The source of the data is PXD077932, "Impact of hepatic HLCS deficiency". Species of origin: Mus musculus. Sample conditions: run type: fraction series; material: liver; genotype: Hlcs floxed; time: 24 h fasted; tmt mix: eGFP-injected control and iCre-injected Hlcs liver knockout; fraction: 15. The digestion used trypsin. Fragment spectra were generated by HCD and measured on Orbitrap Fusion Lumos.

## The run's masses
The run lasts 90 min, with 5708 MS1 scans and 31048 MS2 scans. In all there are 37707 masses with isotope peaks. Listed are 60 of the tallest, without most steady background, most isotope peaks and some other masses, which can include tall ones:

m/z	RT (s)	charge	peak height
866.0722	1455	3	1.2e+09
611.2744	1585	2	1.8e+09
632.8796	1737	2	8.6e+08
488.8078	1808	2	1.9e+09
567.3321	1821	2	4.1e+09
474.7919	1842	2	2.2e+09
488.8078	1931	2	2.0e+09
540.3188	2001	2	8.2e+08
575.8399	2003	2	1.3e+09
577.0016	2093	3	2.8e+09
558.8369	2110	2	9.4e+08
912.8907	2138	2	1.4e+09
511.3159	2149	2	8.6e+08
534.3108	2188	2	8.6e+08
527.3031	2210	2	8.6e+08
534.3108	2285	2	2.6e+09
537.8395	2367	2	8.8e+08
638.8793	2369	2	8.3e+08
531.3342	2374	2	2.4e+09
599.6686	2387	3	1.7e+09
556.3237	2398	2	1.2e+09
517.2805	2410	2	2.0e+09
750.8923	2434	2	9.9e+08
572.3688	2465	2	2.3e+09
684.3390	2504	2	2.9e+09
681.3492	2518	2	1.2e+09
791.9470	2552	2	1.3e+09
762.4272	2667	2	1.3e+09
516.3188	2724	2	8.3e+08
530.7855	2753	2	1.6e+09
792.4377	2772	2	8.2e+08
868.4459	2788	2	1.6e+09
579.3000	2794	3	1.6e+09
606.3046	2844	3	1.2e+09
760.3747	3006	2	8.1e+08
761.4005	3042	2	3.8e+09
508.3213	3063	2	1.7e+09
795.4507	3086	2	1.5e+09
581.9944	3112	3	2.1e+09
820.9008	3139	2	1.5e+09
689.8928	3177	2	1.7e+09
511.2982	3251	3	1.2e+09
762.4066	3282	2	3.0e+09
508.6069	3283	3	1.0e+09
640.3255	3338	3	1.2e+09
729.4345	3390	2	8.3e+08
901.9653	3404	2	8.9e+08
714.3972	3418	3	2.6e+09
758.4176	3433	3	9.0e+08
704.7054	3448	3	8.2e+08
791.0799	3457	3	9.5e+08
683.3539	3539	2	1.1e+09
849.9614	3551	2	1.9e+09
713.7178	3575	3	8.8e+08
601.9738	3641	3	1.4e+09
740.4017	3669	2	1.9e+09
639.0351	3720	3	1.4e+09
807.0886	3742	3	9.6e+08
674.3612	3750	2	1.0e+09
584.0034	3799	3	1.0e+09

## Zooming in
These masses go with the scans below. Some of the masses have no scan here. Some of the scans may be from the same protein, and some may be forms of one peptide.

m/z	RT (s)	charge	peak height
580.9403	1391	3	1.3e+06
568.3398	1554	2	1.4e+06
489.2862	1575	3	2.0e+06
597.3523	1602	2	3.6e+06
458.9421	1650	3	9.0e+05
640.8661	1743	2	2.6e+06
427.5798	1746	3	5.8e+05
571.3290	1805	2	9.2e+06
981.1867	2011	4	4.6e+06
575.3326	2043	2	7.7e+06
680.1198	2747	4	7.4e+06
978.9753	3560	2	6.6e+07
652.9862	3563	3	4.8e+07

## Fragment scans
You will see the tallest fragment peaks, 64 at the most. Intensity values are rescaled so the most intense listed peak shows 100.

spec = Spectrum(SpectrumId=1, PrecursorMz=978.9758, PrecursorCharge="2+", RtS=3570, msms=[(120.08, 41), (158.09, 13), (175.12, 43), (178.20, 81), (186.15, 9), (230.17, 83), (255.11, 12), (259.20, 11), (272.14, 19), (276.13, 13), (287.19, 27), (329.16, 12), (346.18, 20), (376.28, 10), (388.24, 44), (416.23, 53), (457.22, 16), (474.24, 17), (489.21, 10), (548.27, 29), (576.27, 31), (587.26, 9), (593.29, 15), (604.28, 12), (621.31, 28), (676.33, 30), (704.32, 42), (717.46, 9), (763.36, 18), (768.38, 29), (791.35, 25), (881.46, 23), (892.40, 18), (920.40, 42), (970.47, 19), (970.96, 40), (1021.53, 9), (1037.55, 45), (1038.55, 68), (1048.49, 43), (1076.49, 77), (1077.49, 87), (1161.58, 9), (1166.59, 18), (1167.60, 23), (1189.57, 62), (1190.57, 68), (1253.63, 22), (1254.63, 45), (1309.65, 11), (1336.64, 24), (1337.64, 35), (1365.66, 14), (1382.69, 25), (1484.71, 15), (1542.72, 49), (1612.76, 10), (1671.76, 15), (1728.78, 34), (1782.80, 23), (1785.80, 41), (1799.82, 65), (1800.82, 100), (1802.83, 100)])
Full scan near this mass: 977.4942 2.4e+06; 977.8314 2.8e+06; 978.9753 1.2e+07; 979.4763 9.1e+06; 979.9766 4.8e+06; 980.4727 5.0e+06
Fragment matches:
m/z 175.12: y1
m/z 346.18: y3
m/z 474.24: y4
m/z 621.31: y5
m/z 768.38: y6
m/z 881.46: y7
m/z 1037.55: y9
m/z 1166.59: y10
m/z 1253.63: y11
m/z 287.19: b1
m/z 416.23: b2
m/z 576.27: b3
m/z 704.32: b4
m/z 791.35: b5
m/z 920.40: b6
m/z 1076.49: b8
m/z 1189.57: b9
m/z 1336.64: b10
m/z 158.09: y1-NH3
m/z 272.14: y2-NH3
m/z 329.16: y3-NH3
m/z 457.22: y4-NH3
m/z 604.28: y5-NH3
m/z 259.20: a1
m/z 388.24: a2
m/z 548.27: a3
m/z 676.33: a4
m/z 763.36: a5
m/z 892.40: a6
m/z 1048.49: a8
m/z 1161.58: a9
m/z 970.47: precursor-NH3^2
m/z 276.13: internal-FQ
m/z 120.08: immonium F
m/z 230.17: whole tag
m/z 970.96: precursor-NH3^2 M+1
m/z 1077.49: b8 M+1
m/z 1167.60: y10 M+1
m/z 1190.57: b9 M+1
m/z 1337.64: b10 M+1
Proposed peptide: [TMT6plex]-GEC[Carbamidomethyl]QSEGVLFFQGNR
Conf.: confident
Runners-up: none

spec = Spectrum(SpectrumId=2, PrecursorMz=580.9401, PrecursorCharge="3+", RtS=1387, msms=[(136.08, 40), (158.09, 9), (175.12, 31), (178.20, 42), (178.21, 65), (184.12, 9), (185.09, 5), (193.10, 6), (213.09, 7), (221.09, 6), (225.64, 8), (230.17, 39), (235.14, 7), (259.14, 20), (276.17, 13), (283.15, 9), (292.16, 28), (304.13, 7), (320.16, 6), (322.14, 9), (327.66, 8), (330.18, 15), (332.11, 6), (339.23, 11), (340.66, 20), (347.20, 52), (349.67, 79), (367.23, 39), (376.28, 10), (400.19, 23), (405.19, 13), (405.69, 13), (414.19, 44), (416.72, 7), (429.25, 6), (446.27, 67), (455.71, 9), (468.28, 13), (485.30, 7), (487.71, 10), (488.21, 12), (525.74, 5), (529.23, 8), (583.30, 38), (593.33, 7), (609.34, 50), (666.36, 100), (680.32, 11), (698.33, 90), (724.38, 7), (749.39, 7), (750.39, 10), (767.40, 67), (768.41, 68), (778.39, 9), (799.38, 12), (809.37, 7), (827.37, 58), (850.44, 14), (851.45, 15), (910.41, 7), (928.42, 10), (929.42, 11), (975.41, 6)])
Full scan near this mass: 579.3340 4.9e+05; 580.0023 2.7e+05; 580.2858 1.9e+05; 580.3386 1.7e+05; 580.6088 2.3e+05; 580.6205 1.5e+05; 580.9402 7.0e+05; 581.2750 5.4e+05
Fragment matches:
m/z 175.12: y1
m/z 276.17: y2
m/z 347.20: y3
m/z 446.27: y4
m/z 609.34: y5
m/z 666.36: y6
m/z 767.40: y7
m/z 367.23: b1
m/z 184.12: b1^2
m/z 468.28: b2
m/z 583.30: b3
m/z 292.16: b3^2
m/z 698.33: b4
m/z 349.67: b4^2
m/z 827.37: b5
m/z 414.19: b5^2
m/z 487.71: b6^2
m/z 158.09: y1-NH3
m/z 259.14: y2-NH3
m/z 330.18: y3-NH3
m/z 429.25: y4-NH3
m/z 749.39: y7-H2O
m/z 850.44: y8-CH4SO
m/z 225.64: b2-H2O^2
m/z 283.15: b3-H2O^2
m/z 680.32: b4-H2O
m/z 340.66: b4-H2O^2
m/z 809.37: b5-H2O
m/z 405.19: b5-H2O^2
m/z 910.41: b6-CH4SO
m/z 529.23: b7-H2O^2
m/z 339.23: a1
m/z 799.38: a5
m/z 193.10: internal-GY-CO
m/z 221.09: internal-GY
m/z 304.13: internal-TGY-H2O
m/z 320.16: internal-GYV
m/z 322.14: internal-TGY
m/z 332.11: internal-TDD
m/z 136.08: immonium Y
m/z 230.17: whole tag
m/z 405.69: b5-H2O^2 M+1
Proposed peptide: [TMT6plex]-HTDDEM[Oxidation]TGYVATR
Conf.: confident
Runners-up: none

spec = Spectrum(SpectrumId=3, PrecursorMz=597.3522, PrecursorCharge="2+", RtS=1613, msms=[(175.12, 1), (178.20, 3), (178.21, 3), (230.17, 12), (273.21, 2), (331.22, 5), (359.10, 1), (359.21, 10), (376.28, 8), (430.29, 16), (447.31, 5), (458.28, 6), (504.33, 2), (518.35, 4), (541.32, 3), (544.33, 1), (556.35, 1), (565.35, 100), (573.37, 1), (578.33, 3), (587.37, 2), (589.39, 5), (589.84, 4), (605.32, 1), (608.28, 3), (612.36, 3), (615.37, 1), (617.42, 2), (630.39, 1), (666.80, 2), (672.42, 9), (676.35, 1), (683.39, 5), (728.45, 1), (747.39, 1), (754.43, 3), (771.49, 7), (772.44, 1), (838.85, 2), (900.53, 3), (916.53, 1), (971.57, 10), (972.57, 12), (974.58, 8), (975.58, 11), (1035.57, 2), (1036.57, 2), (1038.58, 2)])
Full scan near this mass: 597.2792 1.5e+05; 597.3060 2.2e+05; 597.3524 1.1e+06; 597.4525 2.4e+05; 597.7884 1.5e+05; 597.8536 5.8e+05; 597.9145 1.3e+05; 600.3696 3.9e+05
Fragment matches:
m/z 376.28: y1
m/z 447.31: y2
m/z 518.35: y3
m/z 589.39: y4
m/z 359.21: b1
m/z 458.28: b2
m/z 605.32: b3
m/z 676.35: b4
m/z 747.39: b5
m/z 672.42: y5-CH4SO
m/z 771.49: y6-CH4SO
m/z 541.32: b3-CH4SO
m/z 612.36: b4-CH4SO
m/z 683.39: b5-CH4SO
m/z 754.43: b6-CH4SO
m/z 331.22: a1
m/z 430.29: a2
m/z 565.35: precursor-CH4SO^2
m/z 230.17: whole tag
Proposed peptide: [TMT6plex]-EVM[Oxidation]AAAK[TMT6plex]
Conf.: confident
Runners-up: none

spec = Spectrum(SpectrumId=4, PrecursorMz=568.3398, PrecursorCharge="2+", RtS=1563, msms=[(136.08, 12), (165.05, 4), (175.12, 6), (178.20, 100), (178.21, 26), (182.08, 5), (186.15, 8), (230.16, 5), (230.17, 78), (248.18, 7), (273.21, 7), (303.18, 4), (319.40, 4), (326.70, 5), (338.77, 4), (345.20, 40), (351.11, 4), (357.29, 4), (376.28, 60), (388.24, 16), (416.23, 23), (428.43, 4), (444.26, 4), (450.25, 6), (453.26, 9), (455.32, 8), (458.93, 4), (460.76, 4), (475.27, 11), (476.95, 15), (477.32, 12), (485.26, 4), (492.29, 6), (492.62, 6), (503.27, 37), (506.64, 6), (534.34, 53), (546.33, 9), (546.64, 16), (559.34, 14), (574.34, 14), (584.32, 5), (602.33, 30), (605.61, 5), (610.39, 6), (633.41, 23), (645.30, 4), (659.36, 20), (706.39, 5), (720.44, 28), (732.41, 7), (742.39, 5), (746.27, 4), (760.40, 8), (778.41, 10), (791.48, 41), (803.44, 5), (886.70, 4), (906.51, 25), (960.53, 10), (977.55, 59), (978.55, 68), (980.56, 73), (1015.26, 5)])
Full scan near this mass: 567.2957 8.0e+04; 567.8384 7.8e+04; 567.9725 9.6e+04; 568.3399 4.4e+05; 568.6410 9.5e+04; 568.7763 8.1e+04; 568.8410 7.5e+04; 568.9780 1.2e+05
Fragment matches:
m/z 376.28: y1
m/z 477.32: y2
m/z 534.34: y3
m/z 633.41: y4
m/z 720.44: y5
m/z 791.48: y6
m/z 345.20: b1
m/z 416.23: b2
m/z 503.27: b3
m/z 602.33: b4
m/z 659.36: b5
m/z 760.40: b6
m/z 485.26: b3-H2O
m/z 584.32: b4-H2O
m/z 742.39: b6-H2O
m/z 388.24: a2
m/z 475.27: a3
m/z 574.34: a4
m/z 732.41: a6
m/z 559.34: precursor-H2O^2
m/z 230.17: whole tag
Proposed peptide: [TMT6plex]-DASVGTK[TMT6plex]
Conf.: confident
Runners-up: none

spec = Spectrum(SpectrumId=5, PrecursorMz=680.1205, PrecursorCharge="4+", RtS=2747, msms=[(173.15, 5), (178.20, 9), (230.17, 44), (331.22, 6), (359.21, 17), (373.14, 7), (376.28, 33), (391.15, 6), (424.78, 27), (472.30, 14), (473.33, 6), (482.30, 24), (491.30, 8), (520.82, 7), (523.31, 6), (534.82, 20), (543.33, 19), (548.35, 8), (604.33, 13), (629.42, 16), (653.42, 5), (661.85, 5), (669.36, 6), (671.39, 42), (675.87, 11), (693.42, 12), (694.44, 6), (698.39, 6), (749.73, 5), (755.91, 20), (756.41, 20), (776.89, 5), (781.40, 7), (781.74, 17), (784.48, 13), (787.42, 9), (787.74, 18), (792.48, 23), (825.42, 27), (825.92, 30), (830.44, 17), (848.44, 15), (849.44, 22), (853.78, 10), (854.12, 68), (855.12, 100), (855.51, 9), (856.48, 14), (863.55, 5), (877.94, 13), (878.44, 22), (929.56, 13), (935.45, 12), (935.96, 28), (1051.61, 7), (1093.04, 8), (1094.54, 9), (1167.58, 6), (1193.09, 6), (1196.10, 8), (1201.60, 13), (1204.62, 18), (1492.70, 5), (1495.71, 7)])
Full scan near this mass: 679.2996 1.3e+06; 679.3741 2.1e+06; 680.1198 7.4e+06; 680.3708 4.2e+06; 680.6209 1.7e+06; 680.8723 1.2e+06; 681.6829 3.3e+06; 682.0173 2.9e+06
Fragment matches:
m/z 376.28: y1
m/z 491.30: y2
m/z 424.78: y3^2
m/z 482.30: y4^2
m/z 604.33: y6^2
m/z 661.85: y7^2
m/z 776.89: y9^2
m/z 825.42: y10^2
m/z 359.21: b1
m/z 472.30: b2
m/z 543.33: b3
m/z 671.39: b4
m/z 784.48: b5
m/z 855.51: b6
m/z 534.82: b8^2
m/z 698.39: b11^2
m/z 755.91: b12^2
m/z 877.94: b14^2
m/z 935.45: b15^2
m/z 781.40: b17^3
m/z 1051.61: b8-NH3
m/z 331.22: a1
m/z 675.87: precursor-NH3^4
m/z 230.17: whole tag
m/z 756.41: b12^2 M+1
m/z 781.74: b17^3 M+1
m/z 825.92: y10^2 M+1
m/z 878.44: b14^2 M+1
Proposed peptide: [TMT6plex]-ELAQIAGRPTEDEDDK[TMT6plex]DK[TMT6plex]
Conf.: confident
Runners-up: none

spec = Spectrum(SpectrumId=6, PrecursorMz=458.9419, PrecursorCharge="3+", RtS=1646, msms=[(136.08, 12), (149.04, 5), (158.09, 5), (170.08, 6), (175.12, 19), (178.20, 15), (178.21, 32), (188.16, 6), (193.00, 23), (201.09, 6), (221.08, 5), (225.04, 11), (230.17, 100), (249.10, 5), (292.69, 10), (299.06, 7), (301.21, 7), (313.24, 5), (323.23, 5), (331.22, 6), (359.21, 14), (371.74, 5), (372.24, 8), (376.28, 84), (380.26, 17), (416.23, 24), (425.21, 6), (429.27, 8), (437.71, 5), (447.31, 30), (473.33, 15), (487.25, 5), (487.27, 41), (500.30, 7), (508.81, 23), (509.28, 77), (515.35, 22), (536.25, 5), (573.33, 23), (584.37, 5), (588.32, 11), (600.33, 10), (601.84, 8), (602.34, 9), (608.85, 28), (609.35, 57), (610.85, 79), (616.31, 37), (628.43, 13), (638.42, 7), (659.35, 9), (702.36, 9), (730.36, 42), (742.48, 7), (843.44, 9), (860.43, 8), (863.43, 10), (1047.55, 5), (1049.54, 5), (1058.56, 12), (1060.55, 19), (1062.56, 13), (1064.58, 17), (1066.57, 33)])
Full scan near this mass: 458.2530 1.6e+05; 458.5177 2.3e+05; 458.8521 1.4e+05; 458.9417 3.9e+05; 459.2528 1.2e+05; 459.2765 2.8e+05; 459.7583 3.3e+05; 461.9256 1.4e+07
Fragment matches:
m/z 376.28: y1
m/z 323.23: y3^2
m/z 380.26: y4^2
m/z 508.81: y7^2
m/z 359.21: b1
m/z 416.23: b2
m/z 487.27: b3
m/z 616.31: b4
m/z 730.36: b5
m/z 843.44: b6
m/z 515.35: y2-NH3
m/z 628.43: y3-NH3
m/z 742.48: y4-NH3
m/z 371.74: y4-NH3^2
m/z 331.22: a1
m/z 588.32: a4
m/z 702.36: a5
m/z 230.17: whole tag
Proposed peptide: [TMT6plex]-EGAENLRK[TMT6plex]
Conf.: confident
Runners-up: none

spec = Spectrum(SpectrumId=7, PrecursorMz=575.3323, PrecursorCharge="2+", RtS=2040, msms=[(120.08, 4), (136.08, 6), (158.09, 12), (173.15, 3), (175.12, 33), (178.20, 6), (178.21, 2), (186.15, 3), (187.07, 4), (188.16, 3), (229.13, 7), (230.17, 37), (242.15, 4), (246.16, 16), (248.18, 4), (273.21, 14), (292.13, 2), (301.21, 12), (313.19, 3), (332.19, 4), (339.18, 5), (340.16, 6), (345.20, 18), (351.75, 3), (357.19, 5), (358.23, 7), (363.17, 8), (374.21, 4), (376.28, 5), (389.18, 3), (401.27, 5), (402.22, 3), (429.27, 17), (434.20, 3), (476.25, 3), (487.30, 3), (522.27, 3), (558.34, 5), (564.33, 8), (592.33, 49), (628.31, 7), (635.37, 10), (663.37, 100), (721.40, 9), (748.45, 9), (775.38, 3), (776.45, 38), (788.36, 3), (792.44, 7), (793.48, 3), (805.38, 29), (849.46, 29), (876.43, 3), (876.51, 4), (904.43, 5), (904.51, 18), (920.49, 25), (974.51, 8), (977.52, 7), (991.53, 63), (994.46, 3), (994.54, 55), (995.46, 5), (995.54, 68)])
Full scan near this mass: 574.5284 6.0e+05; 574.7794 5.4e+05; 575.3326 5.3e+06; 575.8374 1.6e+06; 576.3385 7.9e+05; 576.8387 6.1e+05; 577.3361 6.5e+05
Fragment matches:
m/z 175.12: y1
m/z 246.16: y2
m/z 374.21: y3
m/z 487.30: y4
m/z 558.34: y5
m/z 721.40: y6
m/z 792.44: y7
m/z 849.46: y8
m/z 301.21: b1
m/z 358.23: b2
m/z 429.27: b3
m/z 592.33: b4
m/z 663.37: b5
m/z 776.45: b6
m/z 904.51: b7
m/z 158.09: y1-NH3
m/z 229.13: y2-NH3
m/z 357.19: y3-NH3
m/z 273.21: a1
m/z 401.27: a3
m/z 564.33: a4
m/z 635.37: a5
m/z 748.45: a6
m/z 876.51: a7
m/z 242.15: internal-IQ
m/z 292.13: internal-GAY
m/z 313.19: internal-AIQ
m/z 363.17: internal-GAYA
m/z 476.25: internal-YAIQ
m/z 136.08: immonium Y
m/z 230.17: whole tag
Proposed peptide: [TMT6plex]-AGAYAIQAR
Conf.: confident
Runners-up: none

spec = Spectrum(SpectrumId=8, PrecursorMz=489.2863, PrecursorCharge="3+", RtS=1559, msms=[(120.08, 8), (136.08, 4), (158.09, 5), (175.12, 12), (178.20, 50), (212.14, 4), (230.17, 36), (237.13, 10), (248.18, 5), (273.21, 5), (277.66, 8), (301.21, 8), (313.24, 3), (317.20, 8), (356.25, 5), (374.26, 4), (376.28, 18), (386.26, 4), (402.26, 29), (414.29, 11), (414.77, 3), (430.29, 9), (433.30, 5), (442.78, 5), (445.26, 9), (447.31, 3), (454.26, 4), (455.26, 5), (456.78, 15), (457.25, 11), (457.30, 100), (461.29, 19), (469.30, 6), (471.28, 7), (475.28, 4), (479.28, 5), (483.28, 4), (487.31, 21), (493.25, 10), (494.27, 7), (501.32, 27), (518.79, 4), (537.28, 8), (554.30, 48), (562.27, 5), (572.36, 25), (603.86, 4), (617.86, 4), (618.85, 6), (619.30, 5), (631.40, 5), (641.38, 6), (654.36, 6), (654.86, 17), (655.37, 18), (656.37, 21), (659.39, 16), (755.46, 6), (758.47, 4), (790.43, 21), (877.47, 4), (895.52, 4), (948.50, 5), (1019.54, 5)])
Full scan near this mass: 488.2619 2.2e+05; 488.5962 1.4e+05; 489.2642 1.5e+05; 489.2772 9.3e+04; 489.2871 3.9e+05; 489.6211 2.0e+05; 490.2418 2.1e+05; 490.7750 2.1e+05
Fragment matches:
m/z 175.12: y1
m/z 457.25: y4
m/z 554.30: y5
m/z 277.66: y5^2
m/z 518.79: y10^2
m/z 317.20: b1
m/z 430.29: b2
m/z 501.32: b3
m/z 572.36: b4
m/z 659.39: b5
m/z 456.78: b7^2
m/z 617.86: b10^2
m/z 158.09: y1-NH3
m/z 537.28: y5-NH3
m/z 790.43: y7-NH3
m/z 877.47: y8-NH3
m/z 948.50: y9-NH3
m/z 1019.54: y10-NH3
m/z 641.38: b5-H2O
m/z 895.52: b7-NH3
m/z 631.40: a5
m/z 483.28: precursor-H2O^3
m/z 230.17: whole tag
Proposed peptide: [TMT6plex]-SLAASPRPPQGR
Conf.: confident
Runners-up: none

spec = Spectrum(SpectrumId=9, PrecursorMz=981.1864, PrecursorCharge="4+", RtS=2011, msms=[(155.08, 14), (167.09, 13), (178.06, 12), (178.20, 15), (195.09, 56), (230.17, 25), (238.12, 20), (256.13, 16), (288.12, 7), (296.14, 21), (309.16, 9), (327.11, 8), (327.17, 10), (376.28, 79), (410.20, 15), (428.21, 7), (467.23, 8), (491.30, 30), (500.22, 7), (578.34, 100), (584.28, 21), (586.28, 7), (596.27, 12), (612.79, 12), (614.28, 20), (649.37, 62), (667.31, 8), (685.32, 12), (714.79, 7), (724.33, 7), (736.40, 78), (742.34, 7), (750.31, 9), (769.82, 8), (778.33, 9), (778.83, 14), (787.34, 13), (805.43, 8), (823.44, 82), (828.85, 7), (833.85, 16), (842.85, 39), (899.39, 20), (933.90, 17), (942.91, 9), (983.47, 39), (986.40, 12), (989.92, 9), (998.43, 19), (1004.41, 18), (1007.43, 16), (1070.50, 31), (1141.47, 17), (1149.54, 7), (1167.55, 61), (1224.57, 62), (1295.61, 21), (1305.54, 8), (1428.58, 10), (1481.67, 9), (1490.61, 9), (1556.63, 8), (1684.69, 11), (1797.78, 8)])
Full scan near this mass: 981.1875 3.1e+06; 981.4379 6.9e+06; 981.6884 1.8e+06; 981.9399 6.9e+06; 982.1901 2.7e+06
Fragment matches:
m/z 376.28: y1
m/z 491.30: y2
m/z 578.34: y3
m/z 649.37: y4
m/z 736.40: y5
m/z 823.44: y6
m/z 983.47: y7
m/z 1070.50: y8
m/z 1167.55: y9
m/z 584.28: y9^2
m/z 1224.57: y10
m/z 612.79: y10^2
m/z 1295.61: y11
m/z 1481.67: y13
m/z 195.09: b2
m/z 296.14: b3
m/z 500.22: b5
m/z 1004.41: b10
m/z 1141.47: b11
m/z 1428.58: b14
m/z 714.79: b14^2
m/z 750.31: b15^2
m/z 1556.63: b16
m/z 778.83: b16^2
m/z 1684.69: b17
m/z 842.85: b17^2
m/z 1797.78: b18
m/z 899.39: b18^2
m/z 942.91: b19^2
m/z 1007.43: b20^2
m/z 805.43: y6-H2O
m/z 1149.54: y9-H2O
m/z 986.40: b10-H2O
m/z 769.82: b16-H2O^2
m/z 833.85: b17-H2O^2
m/z 933.90: b19-H2O^2
m/z 998.43: b20-H2O^2
m/z 1305.54: b27-NH3^2
m/z 167.09: a2
m/z 155.08: internal-PG
m/z 238.12: internal-PGT-H2O
m/z 256.13: internal-PGT
m/z 288.12: internal-GTE
m/z 327.17: internal-PGTA
m/z 428.21: internal-PGTAT
m/z 230.17: whole tag
Proposed peptide: GHTGFSSNSEHGTEAGQISEPGTATGEAGPSC[Carbamidomethyl]SSASDK[TMT6plex]
Conf.: confident
Runners-up: none

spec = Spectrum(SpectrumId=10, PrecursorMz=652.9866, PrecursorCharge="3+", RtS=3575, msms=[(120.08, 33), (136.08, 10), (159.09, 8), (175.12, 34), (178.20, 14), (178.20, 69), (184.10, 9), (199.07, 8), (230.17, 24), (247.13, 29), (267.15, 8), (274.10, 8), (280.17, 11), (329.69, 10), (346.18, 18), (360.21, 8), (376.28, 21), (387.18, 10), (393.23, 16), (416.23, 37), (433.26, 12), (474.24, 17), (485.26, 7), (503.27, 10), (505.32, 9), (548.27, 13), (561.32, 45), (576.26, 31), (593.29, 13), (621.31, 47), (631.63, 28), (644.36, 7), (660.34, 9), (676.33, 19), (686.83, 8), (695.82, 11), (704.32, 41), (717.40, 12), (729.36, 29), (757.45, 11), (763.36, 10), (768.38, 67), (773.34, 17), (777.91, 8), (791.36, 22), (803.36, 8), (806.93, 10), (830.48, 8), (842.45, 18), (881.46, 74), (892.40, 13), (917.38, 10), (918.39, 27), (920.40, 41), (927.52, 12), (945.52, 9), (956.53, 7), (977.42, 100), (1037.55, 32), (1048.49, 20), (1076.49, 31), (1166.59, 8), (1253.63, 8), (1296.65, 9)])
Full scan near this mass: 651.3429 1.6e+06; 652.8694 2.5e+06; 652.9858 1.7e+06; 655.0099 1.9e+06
Same neutral mass as scan 1, in a different charge state and at about the same time. Shared peaks include that scan's y3, y4, y5, y6, y7, y9, y10 and y11.
Fragment matches:
m/z 175.12: y1
m/z 346.18: y3
m/z 474.24: y4
m/z 621.31: y5
m/z 768.38: y6
m/z 881.46: y7
m/z 1037.55: y9
m/z 1166.59: y10
m/z 1253.63: y11
m/z 416.23: b2
m/z 576.26: b3
m/z 704.32: b4
m/z 791.36: b5
m/z 920.40: b6
m/z 977.42: b7
m/z 1076.49: b8
m/z 773.34: b5-H2O
m/z 548.27: a3
m/z 676.33: a4
m/z 763.36: a5
m/z 892.40: a6
m/z 1048.49: a8
m/z 274.10: internal-SEG
m/z 120.08: immonium F
m/z 230.17: whole tag
Proposed peptide: [TMT6plex]-GEC[Carbamidomethyl]QSEGVLFFQGNR
Conf.: confident
Runners-up: none

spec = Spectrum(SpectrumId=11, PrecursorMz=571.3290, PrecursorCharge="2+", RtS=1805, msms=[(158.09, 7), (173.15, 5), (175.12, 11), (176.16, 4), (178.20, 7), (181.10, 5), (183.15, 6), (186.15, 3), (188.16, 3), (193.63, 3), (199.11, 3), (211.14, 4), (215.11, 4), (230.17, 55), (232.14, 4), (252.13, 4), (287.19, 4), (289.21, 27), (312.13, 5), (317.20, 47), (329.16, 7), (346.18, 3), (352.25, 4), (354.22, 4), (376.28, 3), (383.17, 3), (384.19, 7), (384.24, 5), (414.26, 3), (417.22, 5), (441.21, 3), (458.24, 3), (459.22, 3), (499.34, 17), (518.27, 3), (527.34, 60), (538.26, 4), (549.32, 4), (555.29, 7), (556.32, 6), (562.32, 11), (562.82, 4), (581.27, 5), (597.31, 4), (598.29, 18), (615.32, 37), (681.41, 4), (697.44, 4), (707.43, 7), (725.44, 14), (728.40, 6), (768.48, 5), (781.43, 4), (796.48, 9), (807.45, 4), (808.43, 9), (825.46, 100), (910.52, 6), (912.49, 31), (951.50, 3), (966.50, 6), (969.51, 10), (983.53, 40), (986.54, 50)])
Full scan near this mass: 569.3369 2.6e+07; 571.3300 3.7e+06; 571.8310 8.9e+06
Fragment matches:
m/z 175.12: y1
m/z 232.14: y2
m/z 346.18: y3
m/z 417.22: y4
m/z 518.27: y5
m/z 615.32: y6
m/z 728.40: y7
m/z 825.46: y8
m/z 317.20: b1
m/z 414.26: b2
m/z 527.34: b3
m/z 725.44: b5
m/z 796.48: b6
m/z 910.52: b7
m/z 158.09: y1-NH3
m/z 215.11: y2-NH3
m/z 329.16: y3-NH3
m/z 597.31: y6-H2O
m/z 598.29: y6-NH3
m/z 807.45: y8-H2O
m/z 808.43: y8-NH3
m/z 707.43: b5-H2O
m/z 289.21: a1
m/z 499.34: a3
m/z 697.44: a5
m/z 768.48: a6
m/z 562.32: precursor-H2O^2
m/z 562.82: precursor-NH3^2
m/z 181.10: internal-PT-H2O
m/z 183.15: internal-PL-CO
m/z 199.11: internal-PT
m/z 211.14: internal-PL
m/z 384.19: internal-PTAN
m/z 441.21: internal-PTANG
m/z 230.17: whole tag
Proposed peptide: [TMT6plex]-SPLPTANGR
Conf.: confident
Runners-up: none

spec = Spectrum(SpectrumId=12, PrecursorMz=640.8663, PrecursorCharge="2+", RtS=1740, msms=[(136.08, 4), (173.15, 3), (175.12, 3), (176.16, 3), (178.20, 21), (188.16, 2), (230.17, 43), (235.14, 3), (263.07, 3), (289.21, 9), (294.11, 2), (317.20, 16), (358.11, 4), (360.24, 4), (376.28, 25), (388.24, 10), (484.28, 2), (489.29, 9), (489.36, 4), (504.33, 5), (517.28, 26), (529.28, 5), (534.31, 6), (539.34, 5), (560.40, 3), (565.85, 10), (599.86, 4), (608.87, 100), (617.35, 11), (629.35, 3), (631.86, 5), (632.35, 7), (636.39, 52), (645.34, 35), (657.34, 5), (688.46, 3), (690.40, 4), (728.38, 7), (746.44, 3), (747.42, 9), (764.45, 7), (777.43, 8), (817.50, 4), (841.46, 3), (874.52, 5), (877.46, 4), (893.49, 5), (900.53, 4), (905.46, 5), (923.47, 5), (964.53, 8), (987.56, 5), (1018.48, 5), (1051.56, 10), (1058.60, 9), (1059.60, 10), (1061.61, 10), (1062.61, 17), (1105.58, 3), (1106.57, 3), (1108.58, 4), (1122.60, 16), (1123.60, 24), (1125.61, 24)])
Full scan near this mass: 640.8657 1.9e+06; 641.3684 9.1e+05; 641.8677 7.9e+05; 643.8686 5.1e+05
Fragment matches:
m/z 376.28: y1
m/z 539.34: y2
m/z 636.39: y3
m/z 764.45: y4
m/z 893.49: y5
m/z 964.53: y6
m/z 317.20: b1
m/z 388.24: b2
m/z 517.28: b3
m/z 645.34: b4
m/z 905.46: b6
m/z 746.44: y4-H2O
m/z 747.42: y4-NH3
m/z 289.21: a1
m/z 360.24: a2
m/z 489.29: a3
m/z 617.35: a4
m/z 877.46: a6
m/z 631.86: precursor-H2O^2
m/z 632.35: precursor-NH3^2
m/z 136.08: immonium Y
m/z 230.17: whole tag
Proposed peptide: [TMT6plex]-SAEQPYK[TMT6plex]
Conf.: confident
Runners-up: none

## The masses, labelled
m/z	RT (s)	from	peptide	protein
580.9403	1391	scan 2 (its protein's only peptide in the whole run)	[TMT6plex]-HTDDEM[Oxidation]TGYVATR	Mapk14 (rests on one peptide)
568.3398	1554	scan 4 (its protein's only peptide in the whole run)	[TMT6plex]-DASVGTK[TMT6plex]	Itih3 (rests on one peptide)
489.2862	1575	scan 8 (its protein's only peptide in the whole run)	[TMT6plex]-SLAASPRPPQGR	Dpm1 (rests on one peptide)
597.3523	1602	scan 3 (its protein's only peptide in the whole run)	[TMT6plex]-EVM[Oxidation]AAAK[TMT6plex]	Oxnad1 (rests on one peptide)
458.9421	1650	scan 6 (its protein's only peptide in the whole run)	[TMT6plex]-EGAENLRK[TMT6plex]	Pkn2 (rests on one peptide)
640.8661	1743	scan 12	[TMT6plex]-SAEQPYK[TMT6plex]	Ndufs5
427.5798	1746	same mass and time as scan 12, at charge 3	[TMT6plex]-SAEQPYK[TMT6plex]	Ndufs5
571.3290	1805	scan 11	[TMT6plex]-SPLPTANGR	Hpx
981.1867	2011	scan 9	GHTGFSSNSEHGTEAGQISEPGTATGEAGPSC[Carbamidomethyl]SSASDK[TMT6plex]	Ppm1g
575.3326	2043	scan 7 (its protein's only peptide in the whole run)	[TMT6plex]-AGAYAIQAR	Uncharacterized protein (Q9D927) (rests on one peptide)
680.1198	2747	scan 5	[TMT6plex]-ELAQIAGRPTEDEDDK[TMT6plex]DK[TMT6plex]	Ppm1g
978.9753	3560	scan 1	[TMT6plex]-GEC[Carbamidomethyl]QSEGVLFFQGNR	Hpx
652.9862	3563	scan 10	[TMT6plex]-GEC[Carbamidomethyl]QSEGVLFFQGNR	Hpx

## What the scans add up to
- Scans 1, 10 and 11: 2 peptides of Hemopexin (Hpx, Q91X72). These scans cover residues 24-32 and 151-165 of its 460 residues.
- Scans 5 and 9: 2 peptides of Protein phosphatase 1G (Ppm1g, Q61074). These scans cover residues 113-130 and 210-247 of its 542 residues.